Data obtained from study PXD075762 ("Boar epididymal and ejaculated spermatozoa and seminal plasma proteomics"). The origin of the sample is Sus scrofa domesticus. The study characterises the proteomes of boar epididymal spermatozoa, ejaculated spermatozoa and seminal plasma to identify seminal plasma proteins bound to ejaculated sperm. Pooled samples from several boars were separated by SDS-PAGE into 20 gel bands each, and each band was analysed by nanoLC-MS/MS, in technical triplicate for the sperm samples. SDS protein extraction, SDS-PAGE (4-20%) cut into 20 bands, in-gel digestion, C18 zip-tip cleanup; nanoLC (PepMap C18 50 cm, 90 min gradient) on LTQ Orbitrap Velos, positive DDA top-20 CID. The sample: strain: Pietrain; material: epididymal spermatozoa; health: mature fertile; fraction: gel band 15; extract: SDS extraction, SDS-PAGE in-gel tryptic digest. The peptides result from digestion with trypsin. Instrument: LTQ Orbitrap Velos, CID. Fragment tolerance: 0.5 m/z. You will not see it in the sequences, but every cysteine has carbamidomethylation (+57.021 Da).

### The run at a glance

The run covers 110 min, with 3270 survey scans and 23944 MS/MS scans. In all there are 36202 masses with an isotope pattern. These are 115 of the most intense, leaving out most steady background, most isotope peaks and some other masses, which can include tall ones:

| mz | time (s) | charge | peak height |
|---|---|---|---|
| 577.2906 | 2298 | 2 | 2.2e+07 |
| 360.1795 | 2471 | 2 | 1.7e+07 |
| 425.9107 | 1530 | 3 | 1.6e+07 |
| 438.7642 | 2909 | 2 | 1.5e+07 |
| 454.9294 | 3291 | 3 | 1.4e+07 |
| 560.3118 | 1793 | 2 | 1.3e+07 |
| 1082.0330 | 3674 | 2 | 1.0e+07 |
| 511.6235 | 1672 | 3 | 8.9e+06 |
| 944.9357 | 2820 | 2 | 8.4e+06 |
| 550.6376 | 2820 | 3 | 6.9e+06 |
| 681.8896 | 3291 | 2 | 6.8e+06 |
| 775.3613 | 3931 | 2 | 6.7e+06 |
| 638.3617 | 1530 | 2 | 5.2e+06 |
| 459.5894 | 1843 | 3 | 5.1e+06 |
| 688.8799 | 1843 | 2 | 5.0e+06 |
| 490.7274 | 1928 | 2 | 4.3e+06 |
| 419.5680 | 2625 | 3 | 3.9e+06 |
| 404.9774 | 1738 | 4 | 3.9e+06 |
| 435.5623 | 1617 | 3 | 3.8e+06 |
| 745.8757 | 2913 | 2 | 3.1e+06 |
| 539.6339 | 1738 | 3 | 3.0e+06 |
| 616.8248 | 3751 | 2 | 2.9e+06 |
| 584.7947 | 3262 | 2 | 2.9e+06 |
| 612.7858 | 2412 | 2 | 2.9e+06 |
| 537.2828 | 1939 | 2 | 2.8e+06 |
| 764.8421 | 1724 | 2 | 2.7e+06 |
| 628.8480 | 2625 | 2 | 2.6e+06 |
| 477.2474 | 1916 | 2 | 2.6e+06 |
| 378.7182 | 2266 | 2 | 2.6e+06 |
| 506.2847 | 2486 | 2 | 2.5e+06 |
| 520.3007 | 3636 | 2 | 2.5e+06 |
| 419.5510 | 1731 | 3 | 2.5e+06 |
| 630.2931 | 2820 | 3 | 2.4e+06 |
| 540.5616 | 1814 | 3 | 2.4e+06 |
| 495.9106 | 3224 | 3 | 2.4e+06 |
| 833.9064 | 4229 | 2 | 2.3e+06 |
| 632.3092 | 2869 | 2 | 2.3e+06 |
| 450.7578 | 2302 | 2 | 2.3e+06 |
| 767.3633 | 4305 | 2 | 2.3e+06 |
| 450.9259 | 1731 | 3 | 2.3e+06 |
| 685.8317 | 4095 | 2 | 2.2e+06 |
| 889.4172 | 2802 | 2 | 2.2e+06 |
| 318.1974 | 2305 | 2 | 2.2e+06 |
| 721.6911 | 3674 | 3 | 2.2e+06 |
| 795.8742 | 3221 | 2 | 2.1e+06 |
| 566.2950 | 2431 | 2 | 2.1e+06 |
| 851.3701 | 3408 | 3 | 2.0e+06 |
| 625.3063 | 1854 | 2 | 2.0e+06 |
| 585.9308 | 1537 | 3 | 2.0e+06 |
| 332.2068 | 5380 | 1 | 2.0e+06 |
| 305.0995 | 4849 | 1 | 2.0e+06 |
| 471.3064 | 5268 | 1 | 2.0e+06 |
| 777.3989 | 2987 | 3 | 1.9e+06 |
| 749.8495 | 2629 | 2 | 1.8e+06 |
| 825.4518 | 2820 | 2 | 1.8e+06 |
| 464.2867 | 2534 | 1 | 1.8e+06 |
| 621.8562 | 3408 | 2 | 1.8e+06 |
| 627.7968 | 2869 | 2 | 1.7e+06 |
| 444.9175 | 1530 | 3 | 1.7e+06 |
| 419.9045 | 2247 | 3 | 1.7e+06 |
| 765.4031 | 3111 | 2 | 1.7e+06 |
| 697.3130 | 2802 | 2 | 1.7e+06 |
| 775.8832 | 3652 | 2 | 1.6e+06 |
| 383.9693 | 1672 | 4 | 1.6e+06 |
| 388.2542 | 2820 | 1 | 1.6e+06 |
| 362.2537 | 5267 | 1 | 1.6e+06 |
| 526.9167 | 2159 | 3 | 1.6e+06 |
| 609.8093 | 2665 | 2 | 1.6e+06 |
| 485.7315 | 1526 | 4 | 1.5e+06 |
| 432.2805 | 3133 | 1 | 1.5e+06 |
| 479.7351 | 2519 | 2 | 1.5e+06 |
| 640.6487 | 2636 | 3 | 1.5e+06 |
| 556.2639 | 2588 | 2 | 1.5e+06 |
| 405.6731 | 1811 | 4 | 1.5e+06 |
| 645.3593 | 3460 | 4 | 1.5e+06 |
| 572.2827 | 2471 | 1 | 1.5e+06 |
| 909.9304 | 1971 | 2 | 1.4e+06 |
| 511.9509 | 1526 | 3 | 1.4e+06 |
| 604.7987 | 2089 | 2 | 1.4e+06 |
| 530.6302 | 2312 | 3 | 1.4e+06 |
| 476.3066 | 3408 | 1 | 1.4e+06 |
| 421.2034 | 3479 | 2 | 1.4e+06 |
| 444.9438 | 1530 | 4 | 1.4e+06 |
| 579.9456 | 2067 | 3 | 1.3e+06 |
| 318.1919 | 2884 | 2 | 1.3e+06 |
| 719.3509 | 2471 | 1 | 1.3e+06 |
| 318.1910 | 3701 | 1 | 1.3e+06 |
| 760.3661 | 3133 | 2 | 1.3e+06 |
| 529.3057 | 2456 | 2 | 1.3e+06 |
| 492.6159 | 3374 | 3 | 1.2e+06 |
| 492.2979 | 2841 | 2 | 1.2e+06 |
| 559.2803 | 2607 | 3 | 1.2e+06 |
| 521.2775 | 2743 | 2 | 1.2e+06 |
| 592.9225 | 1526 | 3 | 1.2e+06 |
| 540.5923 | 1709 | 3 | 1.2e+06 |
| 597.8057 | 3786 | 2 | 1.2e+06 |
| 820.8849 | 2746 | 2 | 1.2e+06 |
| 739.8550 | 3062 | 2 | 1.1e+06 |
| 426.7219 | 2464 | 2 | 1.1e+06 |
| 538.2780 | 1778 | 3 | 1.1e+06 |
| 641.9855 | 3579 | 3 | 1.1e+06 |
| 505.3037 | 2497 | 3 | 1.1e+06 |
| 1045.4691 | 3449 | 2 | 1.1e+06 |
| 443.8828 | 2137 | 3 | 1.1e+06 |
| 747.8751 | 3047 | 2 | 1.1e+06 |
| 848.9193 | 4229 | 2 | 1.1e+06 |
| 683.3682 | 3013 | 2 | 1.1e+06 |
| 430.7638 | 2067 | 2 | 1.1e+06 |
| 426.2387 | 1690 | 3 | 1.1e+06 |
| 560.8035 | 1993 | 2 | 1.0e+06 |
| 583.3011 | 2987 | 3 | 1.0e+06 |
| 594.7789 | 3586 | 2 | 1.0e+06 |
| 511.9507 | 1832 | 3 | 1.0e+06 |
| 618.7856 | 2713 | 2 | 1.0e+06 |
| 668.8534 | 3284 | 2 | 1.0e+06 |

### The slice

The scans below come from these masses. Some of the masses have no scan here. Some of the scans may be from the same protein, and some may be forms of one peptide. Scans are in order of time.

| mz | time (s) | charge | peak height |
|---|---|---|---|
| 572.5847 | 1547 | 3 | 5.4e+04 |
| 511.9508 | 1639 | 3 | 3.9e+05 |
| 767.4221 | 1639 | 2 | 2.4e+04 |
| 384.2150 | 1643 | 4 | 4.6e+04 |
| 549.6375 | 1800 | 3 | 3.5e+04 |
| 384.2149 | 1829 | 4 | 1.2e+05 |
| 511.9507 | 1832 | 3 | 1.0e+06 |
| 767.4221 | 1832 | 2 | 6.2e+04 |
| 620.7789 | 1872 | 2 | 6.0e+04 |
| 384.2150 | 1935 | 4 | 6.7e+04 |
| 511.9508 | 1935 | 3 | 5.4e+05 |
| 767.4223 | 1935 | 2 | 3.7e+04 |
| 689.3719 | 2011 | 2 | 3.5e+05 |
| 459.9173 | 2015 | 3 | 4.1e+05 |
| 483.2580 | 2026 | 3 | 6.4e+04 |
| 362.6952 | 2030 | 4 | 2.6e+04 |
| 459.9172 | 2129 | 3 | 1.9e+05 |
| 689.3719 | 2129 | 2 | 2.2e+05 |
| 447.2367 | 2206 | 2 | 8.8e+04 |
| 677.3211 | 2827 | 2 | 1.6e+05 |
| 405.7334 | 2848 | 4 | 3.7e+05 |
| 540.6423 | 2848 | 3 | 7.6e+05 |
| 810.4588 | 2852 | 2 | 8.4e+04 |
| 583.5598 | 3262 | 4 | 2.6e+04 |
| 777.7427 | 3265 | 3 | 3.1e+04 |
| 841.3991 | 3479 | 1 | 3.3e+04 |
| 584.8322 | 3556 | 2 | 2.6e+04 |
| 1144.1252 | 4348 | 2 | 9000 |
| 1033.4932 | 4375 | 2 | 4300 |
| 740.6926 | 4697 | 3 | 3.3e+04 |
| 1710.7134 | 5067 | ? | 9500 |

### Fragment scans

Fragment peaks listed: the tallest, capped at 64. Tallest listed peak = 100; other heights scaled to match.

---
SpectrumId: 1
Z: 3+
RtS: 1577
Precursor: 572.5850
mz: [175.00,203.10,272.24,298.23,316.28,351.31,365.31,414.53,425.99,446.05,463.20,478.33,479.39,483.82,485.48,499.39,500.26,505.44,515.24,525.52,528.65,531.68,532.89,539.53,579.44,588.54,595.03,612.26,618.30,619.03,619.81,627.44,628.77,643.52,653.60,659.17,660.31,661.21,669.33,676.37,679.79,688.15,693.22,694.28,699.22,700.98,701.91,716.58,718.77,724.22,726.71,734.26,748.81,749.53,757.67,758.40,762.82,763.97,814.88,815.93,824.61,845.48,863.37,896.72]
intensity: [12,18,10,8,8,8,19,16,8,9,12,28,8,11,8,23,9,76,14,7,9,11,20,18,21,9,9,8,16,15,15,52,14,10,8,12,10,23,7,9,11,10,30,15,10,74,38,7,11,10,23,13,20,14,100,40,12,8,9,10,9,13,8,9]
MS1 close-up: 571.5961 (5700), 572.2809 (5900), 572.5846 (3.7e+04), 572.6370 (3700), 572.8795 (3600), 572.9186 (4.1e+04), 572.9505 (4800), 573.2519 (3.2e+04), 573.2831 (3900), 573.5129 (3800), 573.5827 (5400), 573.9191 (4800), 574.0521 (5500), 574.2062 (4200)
Call: SDLM(+15.99)DRECNTLM(+15.99)AK 99%
Source protein: Inactive ribonuclease-like protein 10 (RNASE10, Q8SPJ0)
Annotation:
- 757.67: y12++
- 505.44: y12+++
- 700.98: y11++
- 627.44: y10++
- 693.22: y6
- 478.33: y4
- 579.44: y5
- 365.31: y3
- 203.10: b2
- 619.81: b10++
- 694.28: y6 isotope
- 734.26: b6
- 463.20: b4
- 814.88: y13++
- 676.37: b11++ or y6-NH3
- 863.37: b7
- 298.23: b3-H2O
- 316.28: b3
- 479.39: y4 isotope

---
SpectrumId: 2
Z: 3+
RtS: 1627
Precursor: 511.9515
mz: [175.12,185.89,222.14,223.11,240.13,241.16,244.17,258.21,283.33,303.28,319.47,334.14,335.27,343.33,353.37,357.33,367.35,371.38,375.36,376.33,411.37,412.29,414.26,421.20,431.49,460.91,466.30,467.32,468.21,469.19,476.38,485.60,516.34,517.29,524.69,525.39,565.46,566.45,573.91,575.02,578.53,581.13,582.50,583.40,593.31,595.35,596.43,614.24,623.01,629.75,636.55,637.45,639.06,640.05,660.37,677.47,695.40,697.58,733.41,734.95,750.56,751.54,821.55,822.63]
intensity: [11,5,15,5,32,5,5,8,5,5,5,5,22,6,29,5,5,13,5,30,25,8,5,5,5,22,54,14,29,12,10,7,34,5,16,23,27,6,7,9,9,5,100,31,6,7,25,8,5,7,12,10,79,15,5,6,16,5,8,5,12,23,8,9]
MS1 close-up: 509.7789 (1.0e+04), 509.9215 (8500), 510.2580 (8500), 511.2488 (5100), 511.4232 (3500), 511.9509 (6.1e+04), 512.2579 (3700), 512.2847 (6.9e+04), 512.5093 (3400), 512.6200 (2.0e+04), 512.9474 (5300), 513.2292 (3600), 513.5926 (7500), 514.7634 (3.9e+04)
Call: EKLN(+0.98)QVANAVYKR 55%; alternatively EKLNQ(+0.98)VANAVYKR 40%; alternatively EKLNQVAN(+0.98)AVYKR 5%
Source protein: IZUMO family member 4 (A0A4X1VU45)
Annotation, assuming the first:
- 582.50: y10++
- 639.06: y11++
- 466.30: y3
- 353.37: b3-H2O
- 565.46: y4
- 596.43: b5-H2O
- 411.37: y7++
- 460.91: y8++
- 467.32: y3 isotope
- 371.38: b3
- 636.55: y5
- 750.56: y6
- 175.12: y1
- 476.38: b9-H2O++
- 821.55: y7
- 258.21: b2
- 485.60: b9++
- 343.33: a3
- 566.45: y4 isotope
- 303.28: y2
- 357.33: b6++
- 283.33: y4++

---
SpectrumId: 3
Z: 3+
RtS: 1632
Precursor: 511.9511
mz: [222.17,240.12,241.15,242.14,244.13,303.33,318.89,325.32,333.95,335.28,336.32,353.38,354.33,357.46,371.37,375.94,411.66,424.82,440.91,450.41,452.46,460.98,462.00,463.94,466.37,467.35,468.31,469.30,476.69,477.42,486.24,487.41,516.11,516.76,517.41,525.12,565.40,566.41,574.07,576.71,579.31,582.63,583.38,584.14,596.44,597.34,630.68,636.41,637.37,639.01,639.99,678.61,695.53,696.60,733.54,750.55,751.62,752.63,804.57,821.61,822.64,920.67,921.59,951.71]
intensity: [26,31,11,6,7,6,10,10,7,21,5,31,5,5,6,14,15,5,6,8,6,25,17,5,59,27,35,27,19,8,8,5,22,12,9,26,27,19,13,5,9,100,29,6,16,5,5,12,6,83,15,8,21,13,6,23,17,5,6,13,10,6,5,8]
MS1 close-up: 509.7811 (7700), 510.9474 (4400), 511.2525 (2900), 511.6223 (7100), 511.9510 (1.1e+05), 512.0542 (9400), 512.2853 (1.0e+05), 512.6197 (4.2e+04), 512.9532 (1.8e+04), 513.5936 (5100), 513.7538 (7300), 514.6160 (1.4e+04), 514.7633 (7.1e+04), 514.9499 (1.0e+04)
Call: EKLN(+0.98)QVANAVYKR 75%; alternatively EKLNQ(+0.98)VANAVYKR 20%
Source protein: IZUMO family member 4 (A0A4X1VU45)
Annotation, assuming the first:
- 582.63: y10++
- 639.01: y11++
- 466.37: y3
- 468.31: b4-H2O
- 240.12: b2-H2O
- 353.38: b3-H2O
- 565.40: y4
- 525.12: y9++
- 460.98: y8++
- 750.55: y6
- 596.44: b5-H2O
- 411.66: y7++
- 375.94: y6++
- 821.61: y7
- 636.41: y5
- 318.89: y5++
- 486.24: b4
- 920.67: y8
- 303.33: y2
- 371.37: b3
- 637.37: y5 isotope
- 921.59: y8 isotope
- 357.46: b6++

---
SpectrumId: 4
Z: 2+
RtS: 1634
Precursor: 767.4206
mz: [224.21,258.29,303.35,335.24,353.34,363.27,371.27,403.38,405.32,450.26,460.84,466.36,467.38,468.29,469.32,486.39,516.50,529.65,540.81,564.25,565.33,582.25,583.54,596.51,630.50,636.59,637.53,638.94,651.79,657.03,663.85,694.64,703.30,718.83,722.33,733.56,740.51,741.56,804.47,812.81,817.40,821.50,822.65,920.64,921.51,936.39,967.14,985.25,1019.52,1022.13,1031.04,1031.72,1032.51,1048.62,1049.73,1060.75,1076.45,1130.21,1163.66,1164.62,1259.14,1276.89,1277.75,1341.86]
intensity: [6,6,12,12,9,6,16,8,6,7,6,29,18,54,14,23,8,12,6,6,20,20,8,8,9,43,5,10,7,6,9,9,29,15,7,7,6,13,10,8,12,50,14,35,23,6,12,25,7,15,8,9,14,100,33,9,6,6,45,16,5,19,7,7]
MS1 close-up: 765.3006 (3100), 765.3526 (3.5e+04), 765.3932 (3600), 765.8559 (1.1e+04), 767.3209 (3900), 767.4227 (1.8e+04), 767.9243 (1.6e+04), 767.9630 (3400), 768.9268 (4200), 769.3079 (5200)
Call: EKLN(+0.98)QVANAVYKR 85%; alternatively EKLNQ(+0.98)VANAVYKR 5%; alternatively EKLNQVAN(+0.98)AVYKR 5%
Source protein: IZUMO family member 4 (A0A4X1VU45)
Annotation, assuming the first:
- 1048.62: y9
- 468.29: b4-H2O
- 821.50: y7
- 1163.66: y10
- 636.59: y5
- 920.64: y8
- 1049.73: y9 isotope
- 703.30: y12++
- 466.36: y3
- 486.39: b4
- 921.51: y8 isotope
- 565.33: y4
- 1276.89: y11
- 1164.62: y10 isotope
- 371.27: b3
- 822.65: y7 isotope
- 303.35: y2
- 804.47: y7-NH3
- 638.94: y11++
- 353.34: b3-H2O
- 1031.72: y9-NH3
- 733.56: y6-NH3
- 1277.75: y11 isotope
- 1341.86: b12-H2O
- 258.29: b2
- 460.84: y8++
- 637.53: y5 isotope

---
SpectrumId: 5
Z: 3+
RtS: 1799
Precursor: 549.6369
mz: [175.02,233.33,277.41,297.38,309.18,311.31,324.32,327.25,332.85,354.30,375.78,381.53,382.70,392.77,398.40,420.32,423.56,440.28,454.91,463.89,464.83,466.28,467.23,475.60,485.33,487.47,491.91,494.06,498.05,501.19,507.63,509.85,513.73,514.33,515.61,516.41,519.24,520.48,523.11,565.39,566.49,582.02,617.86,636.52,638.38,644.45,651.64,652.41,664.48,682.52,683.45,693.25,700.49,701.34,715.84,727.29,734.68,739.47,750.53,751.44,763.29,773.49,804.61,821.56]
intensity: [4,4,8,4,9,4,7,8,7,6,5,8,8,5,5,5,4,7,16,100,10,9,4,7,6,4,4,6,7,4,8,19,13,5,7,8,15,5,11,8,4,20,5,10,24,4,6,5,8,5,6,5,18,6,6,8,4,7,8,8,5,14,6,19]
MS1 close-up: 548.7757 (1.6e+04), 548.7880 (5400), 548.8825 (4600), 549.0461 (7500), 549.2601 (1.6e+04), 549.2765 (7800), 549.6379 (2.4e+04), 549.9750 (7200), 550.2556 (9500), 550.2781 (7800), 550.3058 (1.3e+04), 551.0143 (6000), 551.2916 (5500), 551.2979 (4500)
Call: no confident match

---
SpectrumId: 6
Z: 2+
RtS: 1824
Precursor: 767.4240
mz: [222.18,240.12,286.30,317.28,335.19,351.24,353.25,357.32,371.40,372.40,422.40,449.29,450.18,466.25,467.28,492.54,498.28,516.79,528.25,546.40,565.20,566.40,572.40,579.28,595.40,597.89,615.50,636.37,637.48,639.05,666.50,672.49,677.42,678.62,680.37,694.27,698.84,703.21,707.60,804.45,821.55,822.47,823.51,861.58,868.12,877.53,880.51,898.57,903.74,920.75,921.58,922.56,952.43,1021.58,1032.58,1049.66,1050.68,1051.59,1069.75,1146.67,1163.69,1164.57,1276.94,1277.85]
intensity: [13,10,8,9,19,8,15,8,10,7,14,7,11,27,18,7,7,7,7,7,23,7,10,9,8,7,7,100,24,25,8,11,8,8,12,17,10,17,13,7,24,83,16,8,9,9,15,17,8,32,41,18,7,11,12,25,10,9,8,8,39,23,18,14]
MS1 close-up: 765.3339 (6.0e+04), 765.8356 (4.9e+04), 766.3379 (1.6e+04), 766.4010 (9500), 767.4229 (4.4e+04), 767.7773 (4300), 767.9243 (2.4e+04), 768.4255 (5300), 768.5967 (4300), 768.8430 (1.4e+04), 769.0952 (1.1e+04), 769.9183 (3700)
The same precursor as scan 4, but 3 min later. A modification may sit on another residue here, which would move the fragments between the two sites. Recurring here: that scan's b3, y3, y4, y5, y10, y11, y11++ and y12++.
Call: EKLNQVAN(+0.98)AVYKR 99%
Source protein: IZUMO family member 4 (A0A4X1VU45)
Annotation:
- 636.37: y5
- 822.47: y7
- 921.58: y8
- 1163.69: y10
- 466.25: y3
- 1049.66: y9
- 639.05: y11++
- 637.48: y5 isotope
- 565.20: y4
- 1164.57: y10 isotope
- 922.56: y8 isotope
- 1276.94: y11
- 703.21: y12++
- 898.57: b8
- 823.51: y7 isotope
- 880.51: b8-H2O
- 353.25: b3-H2O
- 1277.85: y11 isotope
- 1032.58: y9-NH3
- 371.40: b3
- 240.12: b2-H2O
- 286.30: y2-NH3
- 595.40: b5-H2O
- 1146.67: y10-NH3
- 566.40: y4 isotope
- 449.29: y3-NH3
- 952.43: b9-NH3
- 804.45: y7-H2O

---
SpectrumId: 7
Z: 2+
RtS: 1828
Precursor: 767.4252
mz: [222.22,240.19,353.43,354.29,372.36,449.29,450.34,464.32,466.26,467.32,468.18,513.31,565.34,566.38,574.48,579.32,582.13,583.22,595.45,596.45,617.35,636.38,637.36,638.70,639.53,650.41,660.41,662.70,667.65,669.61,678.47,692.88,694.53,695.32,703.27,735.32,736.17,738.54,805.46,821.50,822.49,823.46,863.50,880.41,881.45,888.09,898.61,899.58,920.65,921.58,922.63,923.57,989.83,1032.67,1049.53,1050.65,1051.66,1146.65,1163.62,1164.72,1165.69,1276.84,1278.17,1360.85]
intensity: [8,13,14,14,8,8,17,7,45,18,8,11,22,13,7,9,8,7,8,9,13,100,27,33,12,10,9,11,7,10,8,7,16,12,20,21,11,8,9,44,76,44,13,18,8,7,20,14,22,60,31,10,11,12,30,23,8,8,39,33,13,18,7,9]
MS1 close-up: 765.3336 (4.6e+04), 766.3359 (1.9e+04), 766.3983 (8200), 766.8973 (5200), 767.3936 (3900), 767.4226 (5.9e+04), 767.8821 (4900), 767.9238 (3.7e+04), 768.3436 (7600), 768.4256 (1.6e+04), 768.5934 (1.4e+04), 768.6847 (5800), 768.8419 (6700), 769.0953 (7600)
The same precursor as scan 6 and at about the same time. Recurring here: that scan's y4, y5, y7, y8, y9, y10, y11 and y11++.
Call: EKLNQVAN(+0.98)AVYKR 99%
Source protein: IZUMO family member 4 (A0A4X1VU45)
Annotation:
- 636.38: y5
- 822.49: y7
- 921.58: y8
- 466.26: y3
- 823.46: y7 isotope
- 1163.62: y10
- 1164.72: y10 isotope
- 638.70: y11++
- 922.63: y8 isotope
- 1049.53: y9
- 637.36: y5 isotope
- 1050.65: y9 isotope
- 565.34: y4
- 898.61: b8
- 880.41: b8-H2O
- 1276.84: y11
- 354.29: b3-NH3
- 899.58: b8 isotope
- 240.19: b2-H2O
- 596.45: b5-NH3
- 805.46: y7-NH3
- 449.29: y3-NH3
- 595.45: b5-H2O
- 582.13: y10++

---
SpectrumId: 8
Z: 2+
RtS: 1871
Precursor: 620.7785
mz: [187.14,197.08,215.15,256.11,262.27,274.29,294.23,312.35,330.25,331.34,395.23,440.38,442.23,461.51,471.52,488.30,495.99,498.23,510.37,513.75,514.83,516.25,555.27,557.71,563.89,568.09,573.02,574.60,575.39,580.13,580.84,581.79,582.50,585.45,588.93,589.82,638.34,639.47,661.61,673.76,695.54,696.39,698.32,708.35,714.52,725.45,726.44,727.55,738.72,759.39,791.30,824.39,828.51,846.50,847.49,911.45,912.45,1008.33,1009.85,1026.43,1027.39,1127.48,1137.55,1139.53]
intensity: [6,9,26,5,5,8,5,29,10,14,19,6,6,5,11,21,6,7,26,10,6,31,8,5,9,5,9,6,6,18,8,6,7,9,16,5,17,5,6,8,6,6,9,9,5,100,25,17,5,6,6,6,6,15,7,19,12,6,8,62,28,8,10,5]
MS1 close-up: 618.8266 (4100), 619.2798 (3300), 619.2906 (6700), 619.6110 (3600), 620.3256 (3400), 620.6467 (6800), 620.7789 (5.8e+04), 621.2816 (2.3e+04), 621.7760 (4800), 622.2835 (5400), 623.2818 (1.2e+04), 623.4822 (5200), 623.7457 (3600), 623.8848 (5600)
Call: LTDWSQDTM(+15.99)K 99%
Source protein: IZUMO family member 4 (A0A4X1VU45)
Annotation:
- 725.45: y6
- 1026.43: y8
- 516.25: b4
- 312.35: b3-H2O
- 1027.39: y8 isotope
- 510.37: y4
- 215.15: b2
- 726.44: y6 isotope
- 488.30: a4
- 911.45: y7
- 395.23: y3
- 638.34: y5
- 846.50: b7
- 912.45: y7 isotope
- 330.25: b3
- 513.75: y8++
- 708.35: y6-NH3
- 197.08: b2-H2O
- 555.27: y9-H2O++
- 1127.48: y9
- 847.49: b7 isotope
- 498.23: b4-H2O
- 575.39: a5
- 187.14: a2
- 828.51: b7-H2O
- 294.23: y2
- 639.47: y5 isotope

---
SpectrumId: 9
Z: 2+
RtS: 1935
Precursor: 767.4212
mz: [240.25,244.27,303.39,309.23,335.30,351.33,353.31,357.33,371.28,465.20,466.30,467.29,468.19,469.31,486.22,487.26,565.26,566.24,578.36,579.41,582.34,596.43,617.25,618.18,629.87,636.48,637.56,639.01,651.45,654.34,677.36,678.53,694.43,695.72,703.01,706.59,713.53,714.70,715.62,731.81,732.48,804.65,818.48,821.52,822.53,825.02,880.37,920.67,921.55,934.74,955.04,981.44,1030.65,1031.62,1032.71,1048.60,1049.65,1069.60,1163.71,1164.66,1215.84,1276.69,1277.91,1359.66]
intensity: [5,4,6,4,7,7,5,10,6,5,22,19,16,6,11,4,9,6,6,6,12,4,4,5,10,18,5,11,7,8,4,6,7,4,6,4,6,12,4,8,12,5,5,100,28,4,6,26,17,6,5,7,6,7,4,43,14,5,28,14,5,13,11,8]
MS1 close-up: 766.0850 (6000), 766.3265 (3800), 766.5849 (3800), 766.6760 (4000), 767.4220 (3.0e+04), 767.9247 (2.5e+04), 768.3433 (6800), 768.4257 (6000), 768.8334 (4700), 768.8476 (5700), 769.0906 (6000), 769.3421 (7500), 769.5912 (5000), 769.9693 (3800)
Same precursor as scan 4, but 5 min later. Shared peaks include scan 4's y5, y7, y8, y9, y10, y11, y11++ and y12++.
Call: EKLN(+0.98)QVANAVYKR 90%
Source protein: IZUMO family member 4 (A0A4X1VU45)
Annotation:
- 821.52: y7
- 1048.60: y9
- 822.53: y7 isotope
- 1163.71: y10
- 920.67: y8
- 466.30: y3
- 636.48: y5
- 921.55: y8 isotope
- 1049.65: y9 isotope
- 1164.66: y10 isotope
- 1276.69: y11
- 582.34: y10++
- 732.48: y6-H2O
- 639.01: y11++
- 486.22: b4
- 357.33: b6++
- 565.26: y4
- 1359.66: b12
- 1031.62: y9-NH3
- 703.01: y12++
- 1030.65: y9-H2O
- 880.37: b8-H2O
- 371.28: b3
- 303.39: y2
- 713.53: b6
- 353.31: b3-H2O
- 637.56: y5 isotope
- 240.25: b2-H2O
- 487.26: b4 isotope
- 596.43: b5-H2O
- 1032.71: y9-NH3 isotope

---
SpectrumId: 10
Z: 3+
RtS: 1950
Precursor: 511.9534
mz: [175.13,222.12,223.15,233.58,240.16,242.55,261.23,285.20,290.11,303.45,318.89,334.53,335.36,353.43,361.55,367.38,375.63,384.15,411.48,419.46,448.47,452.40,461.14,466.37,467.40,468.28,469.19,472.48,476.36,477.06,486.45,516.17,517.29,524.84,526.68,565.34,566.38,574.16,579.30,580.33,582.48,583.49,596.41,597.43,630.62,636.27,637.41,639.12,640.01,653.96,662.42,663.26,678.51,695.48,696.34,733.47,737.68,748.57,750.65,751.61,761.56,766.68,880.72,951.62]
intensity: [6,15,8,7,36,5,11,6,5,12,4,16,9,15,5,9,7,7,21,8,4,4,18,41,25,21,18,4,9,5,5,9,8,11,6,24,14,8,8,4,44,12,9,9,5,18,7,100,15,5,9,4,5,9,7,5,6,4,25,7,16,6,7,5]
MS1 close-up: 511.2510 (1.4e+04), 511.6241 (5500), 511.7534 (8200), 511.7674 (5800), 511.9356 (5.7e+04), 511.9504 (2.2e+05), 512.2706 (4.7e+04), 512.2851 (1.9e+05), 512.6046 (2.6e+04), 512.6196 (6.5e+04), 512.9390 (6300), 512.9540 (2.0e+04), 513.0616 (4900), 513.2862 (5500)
Same neutral mass as scan 7, at another charge, but 2 min later. A modification may sit on another residue here, which would move the fragments between the two sites. Recurring here: that scan's y3, y4, y5, y10++ and y11++.
Call: EKLN(+0.98)QVANAVYKR 90%; alternatively EKLNQ(+0.98)VANAVYKR 5%
Source protein: IZUMO family member 4 (A0A4X1VU45)
Annotation, assuming the first:
- 639.12: y11++
- 582.48: y10++
- 466.37: y3
- 240.16: b2-H2O
- 750.65: y6
- 565.34: y4
- 411.48: y7++
- 636.27: y5
- 461.14: y8++
- 353.43: b3-H2O
- 303.45: y2
- 524.84: y9++
- 695.48: b6-H2O
- 597.43: b5-NH3
- 476.36: b9-H2O++
- 596.41: b5-H2O
- 751.61: y6 isotope
- 637.41: y5 isotope
- 175.13: y1
- 951.62: b9-H2O
- 486.45: b4
- 318.89: y5++

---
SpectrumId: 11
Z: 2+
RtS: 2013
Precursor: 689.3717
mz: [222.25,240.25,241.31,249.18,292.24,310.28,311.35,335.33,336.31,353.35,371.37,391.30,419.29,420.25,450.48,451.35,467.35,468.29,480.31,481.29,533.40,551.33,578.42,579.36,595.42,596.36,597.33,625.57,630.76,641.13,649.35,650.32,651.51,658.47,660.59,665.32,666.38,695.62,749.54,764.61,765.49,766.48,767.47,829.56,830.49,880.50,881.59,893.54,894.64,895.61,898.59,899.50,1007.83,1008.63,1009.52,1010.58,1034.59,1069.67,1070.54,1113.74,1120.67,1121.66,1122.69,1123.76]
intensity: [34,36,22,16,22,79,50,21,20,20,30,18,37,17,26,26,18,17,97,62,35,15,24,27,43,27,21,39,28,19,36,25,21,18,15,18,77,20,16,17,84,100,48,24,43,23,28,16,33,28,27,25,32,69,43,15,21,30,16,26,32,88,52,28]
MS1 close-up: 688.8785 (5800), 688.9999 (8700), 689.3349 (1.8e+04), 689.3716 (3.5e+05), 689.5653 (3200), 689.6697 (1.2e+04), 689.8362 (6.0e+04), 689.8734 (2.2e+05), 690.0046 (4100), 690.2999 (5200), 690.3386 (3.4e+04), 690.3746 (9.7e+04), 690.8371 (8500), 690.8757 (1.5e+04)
Relative to scan 4, the neutral mass is about 156.10 Da lighter. Recurring here: that scan's b3. Shifted by that mass: that scan's y3 to 310.28 (y2 here), y5 to 480.31 (y4 here), y11 to 1120.67 (y10 here).
Call: EKLNQVAN(+0.98)AVYK 98%
Source protein: IZUMO family member 4 (A0A4X1VU45)
Annotation:
- 480.31: y4
- 765.49: y7
- 310.28: y2
- 666.38: y6
- 595.42: y5
- 240.25: b2-H2O
- 1120.67: y10
- 371.37: b3
- 881.59: b8-NH3
- 898.59: b8
- 880.50: b8-H2O
- 292.24: y2-H2O
- 353.35: b3-H2O
- 391.30: y3-H2O
- 467.35: b4-H2O
- 893.54: y8

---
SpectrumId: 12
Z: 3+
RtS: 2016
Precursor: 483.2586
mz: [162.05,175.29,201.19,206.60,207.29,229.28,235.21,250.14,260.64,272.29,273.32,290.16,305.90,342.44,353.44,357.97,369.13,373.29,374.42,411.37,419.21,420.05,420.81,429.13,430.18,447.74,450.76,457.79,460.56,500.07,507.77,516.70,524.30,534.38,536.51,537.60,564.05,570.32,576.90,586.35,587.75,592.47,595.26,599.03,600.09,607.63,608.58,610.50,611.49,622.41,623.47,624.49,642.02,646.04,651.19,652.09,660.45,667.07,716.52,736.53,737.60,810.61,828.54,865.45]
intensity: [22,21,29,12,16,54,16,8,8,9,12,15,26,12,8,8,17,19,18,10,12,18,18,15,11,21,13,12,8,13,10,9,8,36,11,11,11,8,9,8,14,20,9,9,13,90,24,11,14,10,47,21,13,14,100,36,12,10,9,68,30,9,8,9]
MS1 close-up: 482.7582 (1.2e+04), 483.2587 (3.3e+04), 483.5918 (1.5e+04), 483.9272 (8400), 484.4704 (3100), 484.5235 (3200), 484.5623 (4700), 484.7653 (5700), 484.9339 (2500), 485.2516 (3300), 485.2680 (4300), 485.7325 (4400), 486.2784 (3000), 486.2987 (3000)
Call: FSFYRHHVNLK 90%
Source protein: IZUMO family member 4 (A0A4X1VU45)
Annotation:
- 651.19: y10++ or b10++
- 607.63: y9++
- 305.90: y5++
- 420.05: b6++
- 235.21: b2
- 610.50: y5
- 250.14: y6+++

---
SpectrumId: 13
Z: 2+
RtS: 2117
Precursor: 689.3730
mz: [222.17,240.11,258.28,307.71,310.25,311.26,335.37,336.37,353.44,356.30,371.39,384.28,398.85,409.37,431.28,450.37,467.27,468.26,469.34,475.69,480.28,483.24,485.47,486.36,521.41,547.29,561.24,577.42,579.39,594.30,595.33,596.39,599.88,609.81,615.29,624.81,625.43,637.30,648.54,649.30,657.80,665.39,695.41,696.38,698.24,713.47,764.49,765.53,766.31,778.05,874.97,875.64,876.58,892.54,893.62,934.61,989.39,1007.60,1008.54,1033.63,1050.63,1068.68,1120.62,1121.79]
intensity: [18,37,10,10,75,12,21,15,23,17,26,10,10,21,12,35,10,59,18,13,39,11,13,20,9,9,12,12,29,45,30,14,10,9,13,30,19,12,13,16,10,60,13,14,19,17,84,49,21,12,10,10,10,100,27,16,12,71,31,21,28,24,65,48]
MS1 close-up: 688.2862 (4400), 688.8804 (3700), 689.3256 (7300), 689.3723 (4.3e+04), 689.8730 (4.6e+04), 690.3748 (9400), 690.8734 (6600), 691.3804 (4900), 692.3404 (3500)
Same precursor as scan 11, but 2 min later. A modification may sit on another residue here, which would move the fragments between the two sites. Recurring here: scan 11's b3, y2, y4 and y10.
Call: EKLN(+0.98)QVANAVYK 85%; alternatively EKLNQ(+0.98)VANAVYK 10%
Source protein: IZUMO family member 4 (A0A4X1VU45)
Annotation, assuming the first:
- 892.54: y8
- 764.49: y7
- 310.25: y2
- 1007.60: y9
- 1120.62: y10
- 665.39: y6
- 468.26: b4-H2O
- 765.53: y7 isotope
- 1121.79: y10 isotope
- 594.30: y5
- 480.28: y4
- 240.11: b2-H2O
- 1008.54: y9 isotope
- 624.81: y11++
- 1050.63: b10-H2O
- 893.62: y8 isotope
- 371.39: b3
- 1068.68: b10
- 409.37: y3
- 486.36: b4
- 713.47: b6
- 696.38: b6-NH3
- 695.41: b6-H2O
- 258.28: b2

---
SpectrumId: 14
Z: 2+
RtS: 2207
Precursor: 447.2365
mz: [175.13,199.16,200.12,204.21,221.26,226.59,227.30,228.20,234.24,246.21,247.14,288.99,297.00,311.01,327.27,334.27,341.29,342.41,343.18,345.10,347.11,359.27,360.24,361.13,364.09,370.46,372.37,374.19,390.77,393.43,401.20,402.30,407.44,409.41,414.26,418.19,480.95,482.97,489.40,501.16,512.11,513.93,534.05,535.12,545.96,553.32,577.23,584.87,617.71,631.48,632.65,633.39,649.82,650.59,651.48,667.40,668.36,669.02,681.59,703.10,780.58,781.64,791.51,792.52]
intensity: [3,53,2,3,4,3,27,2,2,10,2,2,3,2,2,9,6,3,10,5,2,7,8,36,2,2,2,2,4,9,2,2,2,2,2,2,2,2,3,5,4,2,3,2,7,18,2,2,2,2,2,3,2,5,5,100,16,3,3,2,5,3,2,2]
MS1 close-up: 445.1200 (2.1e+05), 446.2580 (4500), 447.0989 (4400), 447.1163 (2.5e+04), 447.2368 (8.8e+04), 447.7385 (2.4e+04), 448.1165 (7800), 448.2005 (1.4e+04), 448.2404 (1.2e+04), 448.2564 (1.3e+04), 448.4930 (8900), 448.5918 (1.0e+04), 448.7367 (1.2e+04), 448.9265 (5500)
Call: LLNCFAR 99%
Source protein: AAA+ ATPase domain-containing protein (A0A8D1PY09)
Annotation:
- 667.40: y5
- 199.16: a2
- 227.30: b2
- 553.32: y4
- 668.36: y5 isotope
- 246.21: y2
- 393.43: y3
- 334.27: y5++
- 341.29: b3
- 175.13: y1

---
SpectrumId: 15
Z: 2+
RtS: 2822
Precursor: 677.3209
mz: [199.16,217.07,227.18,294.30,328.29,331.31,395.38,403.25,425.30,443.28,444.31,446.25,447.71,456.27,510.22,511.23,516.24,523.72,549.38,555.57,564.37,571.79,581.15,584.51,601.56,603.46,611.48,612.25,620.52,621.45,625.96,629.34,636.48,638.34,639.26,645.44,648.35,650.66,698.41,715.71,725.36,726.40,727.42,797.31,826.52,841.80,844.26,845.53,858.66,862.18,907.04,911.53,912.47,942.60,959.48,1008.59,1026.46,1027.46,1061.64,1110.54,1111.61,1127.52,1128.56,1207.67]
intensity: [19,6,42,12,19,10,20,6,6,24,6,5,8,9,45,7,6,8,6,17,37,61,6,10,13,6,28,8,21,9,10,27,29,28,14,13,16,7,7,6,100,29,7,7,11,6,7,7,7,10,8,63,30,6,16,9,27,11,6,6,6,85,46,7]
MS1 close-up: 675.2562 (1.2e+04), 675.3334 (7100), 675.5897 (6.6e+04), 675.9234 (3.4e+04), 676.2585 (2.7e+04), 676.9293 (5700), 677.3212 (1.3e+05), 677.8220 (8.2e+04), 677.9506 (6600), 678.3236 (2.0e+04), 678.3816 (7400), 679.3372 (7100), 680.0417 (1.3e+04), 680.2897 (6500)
Against scan 8, the neutral mass is about 113.08 Da heavier. Recurring here: scan 8's y2, y3, y4, y5, y6, y7, y8 and y9. Moved by the same mass: scan 8's b2 to 328.29 (b3 here), b3 to 443.28 (b4 here), b4 to 629.34 (b5 here), b7 to 959.48 (b8 here).
Call: LLTDWSQDTM(+15.99)K 99%
Source protein: IZUMO family member 4 (A0A4X1VU45)
Annotation:
- 725.36: y6
- 1127.52: y9
- 911.53: y7
- 1128.56: y9 isotope
- 510.22: y4
- 227.18: b2
- 564.37: y9++
- 912.47: y7 isotope
- 726.40: y6 isotope
- 638.34: y5
- 629.34: b5
- 1026.46: y8
- 443.28: b4
- 395.38: y3
- 199.16: a2
- 328.29: b3
- 959.48: b8
- 639.26: y5 isotope
- 294.30: y2
- 1027.46: y8 isotope
- 826.52: b7-H2O
- 456.27: y7++
- 1207.67: b10
- 698.41: b6-H2O
- 511.23: y4 isotope
- 425.30: b4-H2O
- 1110.54: y9-NH3
- 444.31: b4 isotope
- 942.60: b8-NH3

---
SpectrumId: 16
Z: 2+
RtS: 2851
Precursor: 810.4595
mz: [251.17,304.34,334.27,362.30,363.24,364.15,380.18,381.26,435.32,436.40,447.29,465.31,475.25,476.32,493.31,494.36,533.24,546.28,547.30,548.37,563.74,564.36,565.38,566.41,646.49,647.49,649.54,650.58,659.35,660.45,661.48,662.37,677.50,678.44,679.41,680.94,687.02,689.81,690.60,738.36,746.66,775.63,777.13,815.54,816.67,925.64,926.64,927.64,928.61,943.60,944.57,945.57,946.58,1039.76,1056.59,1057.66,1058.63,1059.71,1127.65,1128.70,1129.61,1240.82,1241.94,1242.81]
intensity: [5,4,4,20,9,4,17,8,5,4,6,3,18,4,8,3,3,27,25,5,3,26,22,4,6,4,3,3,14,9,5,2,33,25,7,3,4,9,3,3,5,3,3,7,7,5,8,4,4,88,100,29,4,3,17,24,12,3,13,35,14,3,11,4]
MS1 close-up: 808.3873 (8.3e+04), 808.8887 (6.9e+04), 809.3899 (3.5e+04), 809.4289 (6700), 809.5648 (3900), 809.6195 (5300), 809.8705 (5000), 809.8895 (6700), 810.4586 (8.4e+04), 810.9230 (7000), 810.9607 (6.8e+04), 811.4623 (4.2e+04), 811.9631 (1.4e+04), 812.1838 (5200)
Call: ELHLAIPAEITREK 99%
Source protein: IZUMO family member 4 (A0A4X1VU45)
Annotation:
- 943.60: y8
- 677.50: b6
- 546.28: b5-H2O
- 564.36: b5
- 362.30: b3-H2O
- 475.25: b4-H2O
- 380.18: b3
- 1056.59: y9
- 659.35: b6-H2O
- 1127.65: y10
- 689.81: y12++
- 493.31: b4
- 646.49: y5
- 494.36: b4 isotope
- 649.54: a6
- 533.24: y4
- 1240.82: y11
- 465.31: a4

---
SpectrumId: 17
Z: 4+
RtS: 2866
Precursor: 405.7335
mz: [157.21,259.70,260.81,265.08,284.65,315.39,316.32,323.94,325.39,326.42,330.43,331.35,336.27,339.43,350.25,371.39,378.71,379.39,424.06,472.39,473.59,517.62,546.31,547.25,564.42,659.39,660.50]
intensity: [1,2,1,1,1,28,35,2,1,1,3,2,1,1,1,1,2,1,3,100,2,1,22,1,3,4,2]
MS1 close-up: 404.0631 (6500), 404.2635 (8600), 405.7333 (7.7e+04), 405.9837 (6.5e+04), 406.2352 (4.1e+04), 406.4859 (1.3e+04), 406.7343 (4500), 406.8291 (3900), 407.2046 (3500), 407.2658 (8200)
Call: ELHLAIPAEITREK 90%
Source protein: IZUMO family member 4 (A0A4X1VU45)
Annotation:
- 472.39: y8++
- 315.39: y8+++
- 546.31: b5-H2O
- 659.39: b6-H2O
- 424.06: y7++
- 660.50: b6-H2O isotope
- 547.25: b5-H2O isotope

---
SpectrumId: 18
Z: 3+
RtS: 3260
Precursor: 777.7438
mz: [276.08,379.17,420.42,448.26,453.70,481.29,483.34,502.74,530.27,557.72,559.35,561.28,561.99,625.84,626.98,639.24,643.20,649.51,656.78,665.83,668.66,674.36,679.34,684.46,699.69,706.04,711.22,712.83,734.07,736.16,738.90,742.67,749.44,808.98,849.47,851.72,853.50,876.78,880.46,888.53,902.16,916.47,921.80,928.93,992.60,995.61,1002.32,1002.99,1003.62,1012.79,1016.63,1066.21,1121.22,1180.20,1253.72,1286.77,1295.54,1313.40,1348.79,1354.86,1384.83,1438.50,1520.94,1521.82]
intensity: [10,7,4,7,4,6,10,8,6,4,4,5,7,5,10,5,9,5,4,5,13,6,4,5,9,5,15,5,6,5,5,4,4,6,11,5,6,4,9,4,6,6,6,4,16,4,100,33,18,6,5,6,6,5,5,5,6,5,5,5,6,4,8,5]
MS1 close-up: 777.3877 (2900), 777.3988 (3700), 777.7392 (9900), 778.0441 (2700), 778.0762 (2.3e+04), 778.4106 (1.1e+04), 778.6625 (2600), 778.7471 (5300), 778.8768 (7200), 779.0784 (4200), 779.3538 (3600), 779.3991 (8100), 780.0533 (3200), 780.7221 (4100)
Call: LSKPGQVTPHCNYVTFLLEK 99%
Source protein: Inactive ribonuclease-like protein 10 (RNASE10, Q8SPJ0)
Annotation:
- 1002.32: y17++
- 711.22: y18+++
- 668.66: y17+++
- 849.47: y7
- 483.34: b5
- 276.08: y2
- 880.46: a9
- 1520.94: y12
- 1066.21: y18++
- 1012.79: y8
- 649.51: y5
- 1521.82: y12 isotope
- 1286.77: y10
- 995.61: y8-NH3

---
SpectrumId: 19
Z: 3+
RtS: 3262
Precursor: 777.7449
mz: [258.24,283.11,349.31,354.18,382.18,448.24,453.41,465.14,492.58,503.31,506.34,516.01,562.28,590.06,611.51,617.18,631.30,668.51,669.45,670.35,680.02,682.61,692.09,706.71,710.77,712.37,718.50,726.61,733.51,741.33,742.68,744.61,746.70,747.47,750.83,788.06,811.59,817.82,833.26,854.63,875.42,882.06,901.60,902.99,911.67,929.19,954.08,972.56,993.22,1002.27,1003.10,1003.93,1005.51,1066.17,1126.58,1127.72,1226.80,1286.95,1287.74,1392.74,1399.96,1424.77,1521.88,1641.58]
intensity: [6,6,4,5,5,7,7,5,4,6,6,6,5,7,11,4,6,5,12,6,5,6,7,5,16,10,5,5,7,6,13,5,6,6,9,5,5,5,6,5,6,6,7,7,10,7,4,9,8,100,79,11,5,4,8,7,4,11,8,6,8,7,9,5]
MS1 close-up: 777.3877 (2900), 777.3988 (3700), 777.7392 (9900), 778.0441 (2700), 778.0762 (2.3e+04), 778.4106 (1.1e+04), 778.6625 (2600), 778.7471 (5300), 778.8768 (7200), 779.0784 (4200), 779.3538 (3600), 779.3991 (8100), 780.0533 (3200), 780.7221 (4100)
Call: LSKPGQVTPHCNYVTFLLEK 99%
Source protein: Inactive ribonuclease-like protein 10 (RNASE10, Q8SPJ0)
Annotation:
- 1002.27: y17++
- 710.77: b7
- 1286.95: y10
- 611.51: b6
- 712.37: y11++
- 750.83: y6
- 1126.58: y9
- 1127.72: y9 isotope

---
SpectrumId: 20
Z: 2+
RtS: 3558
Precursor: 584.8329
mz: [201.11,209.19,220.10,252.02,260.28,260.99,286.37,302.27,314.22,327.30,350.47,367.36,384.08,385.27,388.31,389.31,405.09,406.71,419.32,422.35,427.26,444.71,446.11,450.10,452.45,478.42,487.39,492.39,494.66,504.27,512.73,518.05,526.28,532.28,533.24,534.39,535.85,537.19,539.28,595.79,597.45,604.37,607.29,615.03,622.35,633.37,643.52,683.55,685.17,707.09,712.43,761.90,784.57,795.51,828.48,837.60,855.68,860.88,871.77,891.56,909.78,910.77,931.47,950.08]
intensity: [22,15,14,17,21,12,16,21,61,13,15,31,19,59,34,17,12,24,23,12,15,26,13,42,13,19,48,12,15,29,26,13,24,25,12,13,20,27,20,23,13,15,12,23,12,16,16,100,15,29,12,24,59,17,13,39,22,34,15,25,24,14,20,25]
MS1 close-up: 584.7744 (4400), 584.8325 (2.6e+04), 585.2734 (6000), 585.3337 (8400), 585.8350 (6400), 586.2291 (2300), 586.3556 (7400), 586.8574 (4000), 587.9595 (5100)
Call: (+42.01)-AAEATPVVGALK 99%
Source protein: 2'-deoxynucleoside 5'-phosphate N-hydrolase 1 (DNPH1, A0A8D2AIZ3)
Annotation:
- 683.55: y7
- 314.22: b3
- 385.27: b4
- 784.57: y8
- 487.39: y5
- 388.31: y4
- 891.56: b10-H2O
- 855.68: y9
- 260.28: y2

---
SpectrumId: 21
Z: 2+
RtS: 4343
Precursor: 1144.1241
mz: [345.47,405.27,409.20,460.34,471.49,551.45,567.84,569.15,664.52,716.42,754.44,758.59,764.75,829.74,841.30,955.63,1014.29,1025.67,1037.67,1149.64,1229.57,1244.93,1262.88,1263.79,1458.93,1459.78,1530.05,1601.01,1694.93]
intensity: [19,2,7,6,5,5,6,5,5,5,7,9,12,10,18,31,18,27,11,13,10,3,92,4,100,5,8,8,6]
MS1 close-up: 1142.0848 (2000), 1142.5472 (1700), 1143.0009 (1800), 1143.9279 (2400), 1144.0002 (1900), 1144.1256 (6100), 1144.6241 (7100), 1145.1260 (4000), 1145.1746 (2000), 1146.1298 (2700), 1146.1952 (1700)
Call: FIPLSEAAPVPPIPNEQQLAR 90%
Source protein: COP9 signalosome complex subunit 8 (A0A8D1RF58)
Annotation:
- 1458.93: y13
- 1262.88: y11
- 955.63: y8
- 1025.67: b10
- 1014.29: y19++
- 829.74: b8
- 758.59: b7
- 1530.05: y14
- 1601.01: y15
- 471.49: b4
- 1459.78: y13 isotope
- 1263.79: y11 isotope
- 1244.93: y11-H2O

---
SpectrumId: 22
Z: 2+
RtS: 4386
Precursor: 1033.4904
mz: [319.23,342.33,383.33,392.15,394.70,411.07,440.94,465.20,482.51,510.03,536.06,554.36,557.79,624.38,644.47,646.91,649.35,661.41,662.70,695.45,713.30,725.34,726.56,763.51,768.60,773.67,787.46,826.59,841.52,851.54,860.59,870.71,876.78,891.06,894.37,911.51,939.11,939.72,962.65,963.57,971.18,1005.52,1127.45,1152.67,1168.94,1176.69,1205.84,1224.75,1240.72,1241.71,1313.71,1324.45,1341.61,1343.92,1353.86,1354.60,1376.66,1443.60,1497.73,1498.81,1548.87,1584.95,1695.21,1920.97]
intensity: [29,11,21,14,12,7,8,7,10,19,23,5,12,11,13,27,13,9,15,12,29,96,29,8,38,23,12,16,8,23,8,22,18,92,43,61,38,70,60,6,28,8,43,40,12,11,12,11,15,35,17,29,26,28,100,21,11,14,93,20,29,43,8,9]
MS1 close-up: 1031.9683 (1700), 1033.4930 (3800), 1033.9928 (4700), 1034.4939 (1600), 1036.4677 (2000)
Compared with scan 15, the neutral mass is about 712.34 Da heavier. The peaks in common include scan 15's y4, y6, y7 and y9. Shifted by that mass: that scan's b2 to 939.72 (b10 here), b5 to 1341.61 (b13 here).
Call: GDIPVSGSLLTDWSQDTM(+15.99)K 99%
Source protein: IZUMO family member 4 (A0A4X1VU45)
Annotation:
- 1353.86: y11
- 725.34: y6
- 1497.73: y13
- 891.06: y16++
- 939.72: b10
- 911.51: y7
- 894.37: y7-NH3
- 1584.95: y14
- 1127.45: y9
- 713.30: b8
- 1341.61: b13
- 383.33: b4
- 1498.81: y13 isotope
- 510.03: y4
- 1313.71: a13
- 826.59: b9
- 1240.72: y10
- 695.45: b8-H2O
- 482.51: b5
- 465.20: b5-NH3

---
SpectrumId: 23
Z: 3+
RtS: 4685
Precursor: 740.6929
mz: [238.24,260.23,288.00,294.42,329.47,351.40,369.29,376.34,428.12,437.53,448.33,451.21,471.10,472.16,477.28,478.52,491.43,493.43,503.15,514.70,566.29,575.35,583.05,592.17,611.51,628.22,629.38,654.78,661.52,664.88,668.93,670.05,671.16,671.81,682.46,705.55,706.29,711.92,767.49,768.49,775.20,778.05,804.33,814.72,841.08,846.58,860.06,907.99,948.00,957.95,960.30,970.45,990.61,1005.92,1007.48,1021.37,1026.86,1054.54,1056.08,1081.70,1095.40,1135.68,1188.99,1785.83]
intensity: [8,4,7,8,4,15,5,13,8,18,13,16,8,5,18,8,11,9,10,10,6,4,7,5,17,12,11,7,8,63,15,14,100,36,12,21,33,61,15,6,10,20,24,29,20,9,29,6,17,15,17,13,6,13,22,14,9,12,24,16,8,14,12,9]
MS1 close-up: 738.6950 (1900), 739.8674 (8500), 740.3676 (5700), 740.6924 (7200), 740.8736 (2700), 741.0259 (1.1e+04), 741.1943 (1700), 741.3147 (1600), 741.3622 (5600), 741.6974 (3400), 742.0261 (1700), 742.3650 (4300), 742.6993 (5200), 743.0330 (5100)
Call: unknown

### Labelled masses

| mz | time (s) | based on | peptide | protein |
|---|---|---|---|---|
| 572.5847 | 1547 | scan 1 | SDLM(+15.99)DRECNTLM(+15.99)AK | RNASE10 |
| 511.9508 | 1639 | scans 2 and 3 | EKLN(+0.98)QVANAVYKR (site uncertain) | IZUMO family member 4 (A0A4X1VU45) |
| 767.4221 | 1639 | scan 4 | EKLN(+0.98)QVANAVYKR (site uncertain) | IZUMO family member 4 (A0A4X1VU45) |
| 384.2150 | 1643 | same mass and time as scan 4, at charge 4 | EKLN(+0.98)QVANAVYKR (site uncertain) | IZUMO family member 4 (A0A4X1VU45) |
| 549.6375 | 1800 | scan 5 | no label | - |
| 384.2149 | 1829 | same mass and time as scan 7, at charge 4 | EKLNQVAN(+0.98)AVYKR | IZUMO family member 4 (A0A4X1VU45) |
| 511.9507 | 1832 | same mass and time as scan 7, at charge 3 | EKLNQVAN(+0.98)AVYKR | IZUMO family member 4 (A0A4X1VU45) |
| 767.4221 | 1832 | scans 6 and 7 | EKLNQVAN(+0.98)AVYKR | IZUMO family member 4 (A0A4X1VU45) |
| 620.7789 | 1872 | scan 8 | LTDWSQDTM(+15.99)K | IZUMO family member 4 (A0A4X1VU45) |
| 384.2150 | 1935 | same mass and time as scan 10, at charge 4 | EKLN(+0.98)QVANAVYKR (site uncertain) | IZUMO family member 4 (A0A4X1VU45) |
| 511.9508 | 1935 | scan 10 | EKLN(+0.98)QVANAVYKR (site uncertain) | IZUMO family member 4 (A0A4X1VU45) |
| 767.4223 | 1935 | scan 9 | EKLN(+0.98)QVANAVYKR | IZUMO family member 4 (A0A4X1VU45) |
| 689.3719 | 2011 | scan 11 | EKLNQVAN(+0.98)AVYK | IZUMO family member 4 (A0A4X1VU45) |
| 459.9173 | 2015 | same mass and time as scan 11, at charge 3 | EKLNQVAN(+0.98)AVYK | IZUMO family member 4 (A0A4X1VU45) |
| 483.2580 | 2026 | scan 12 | FSFYRHHVNLK | IZUMO family member 4 (A0A4X1VU45) |
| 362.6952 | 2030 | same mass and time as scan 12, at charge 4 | FSFYRHHVNLK | IZUMO family member 4 (A0A4X1VU45) |
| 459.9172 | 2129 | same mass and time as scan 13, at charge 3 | EKLN(+0.98)QVANAVYK (site uncertain) | IZUMO family member 4 (A0A4X1VU45) |
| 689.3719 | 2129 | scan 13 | EKLN(+0.98)QVANAVYK (site uncertain) | IZUMO family member 4 (A0A4X1VU45) |
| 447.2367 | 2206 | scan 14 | LLNCFAR | AAA+ ATPase domain-containing protein (A0A8D1PY09) |
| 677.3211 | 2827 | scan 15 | LLTDWSQDTM(+15.99)K | IZUMO family member 4 (A0A4X1VU45) |
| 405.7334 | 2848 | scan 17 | ELHLAIPAEITREK | IZUMO family member 4 (A0A4X1VU45) |
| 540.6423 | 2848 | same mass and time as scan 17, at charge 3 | ELHLAIPAEITREK | IZUMO family member 4 (A0A4X1VU45) |
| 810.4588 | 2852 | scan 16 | ELHLAIPAEITREK | IZUMO family member 4 (A0A4X1VU45) |
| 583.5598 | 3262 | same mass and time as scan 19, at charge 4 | LSKPGQVTPHCNYVTFLLEK | RNASE10 |
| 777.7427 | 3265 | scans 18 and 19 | LSKPGQVTPHCNYVTFLLEK | RNASE10 |
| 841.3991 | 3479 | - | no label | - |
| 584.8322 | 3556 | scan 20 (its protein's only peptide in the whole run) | (+42.01)-AAEATPVVGALK | DNPH1 (rests on one peptide) |
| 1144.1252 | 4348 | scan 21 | FIPLSEAAPVPPIPNEQQLAR | COP9 signalosome complex subunit 8 (A0A8D1RF58) |
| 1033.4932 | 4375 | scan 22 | GDIPVSGSLLTDWSQDTM(+15.99)K | IZUMO family member 4 (A0A4X1VU45) |
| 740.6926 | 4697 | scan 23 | no label | - |
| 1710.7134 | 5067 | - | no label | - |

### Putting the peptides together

- Scans 1, 18 and 19: 2 peptides of Inactive ribonuclease-like protein 10 (RNASE10, Q8SPJ0). These scans cover residues 109-122 and 177-196 of its 213 residues.
- Scans 2, 3, 4, 6, 7, 8, 9, 10, 11, 12, 13, 15, 16, 17 and 22: 7 peptides of IZUMO family member 4 (A0A4X1VU45). These scans cover residues 79-89 and 94-137 of its 269 residues.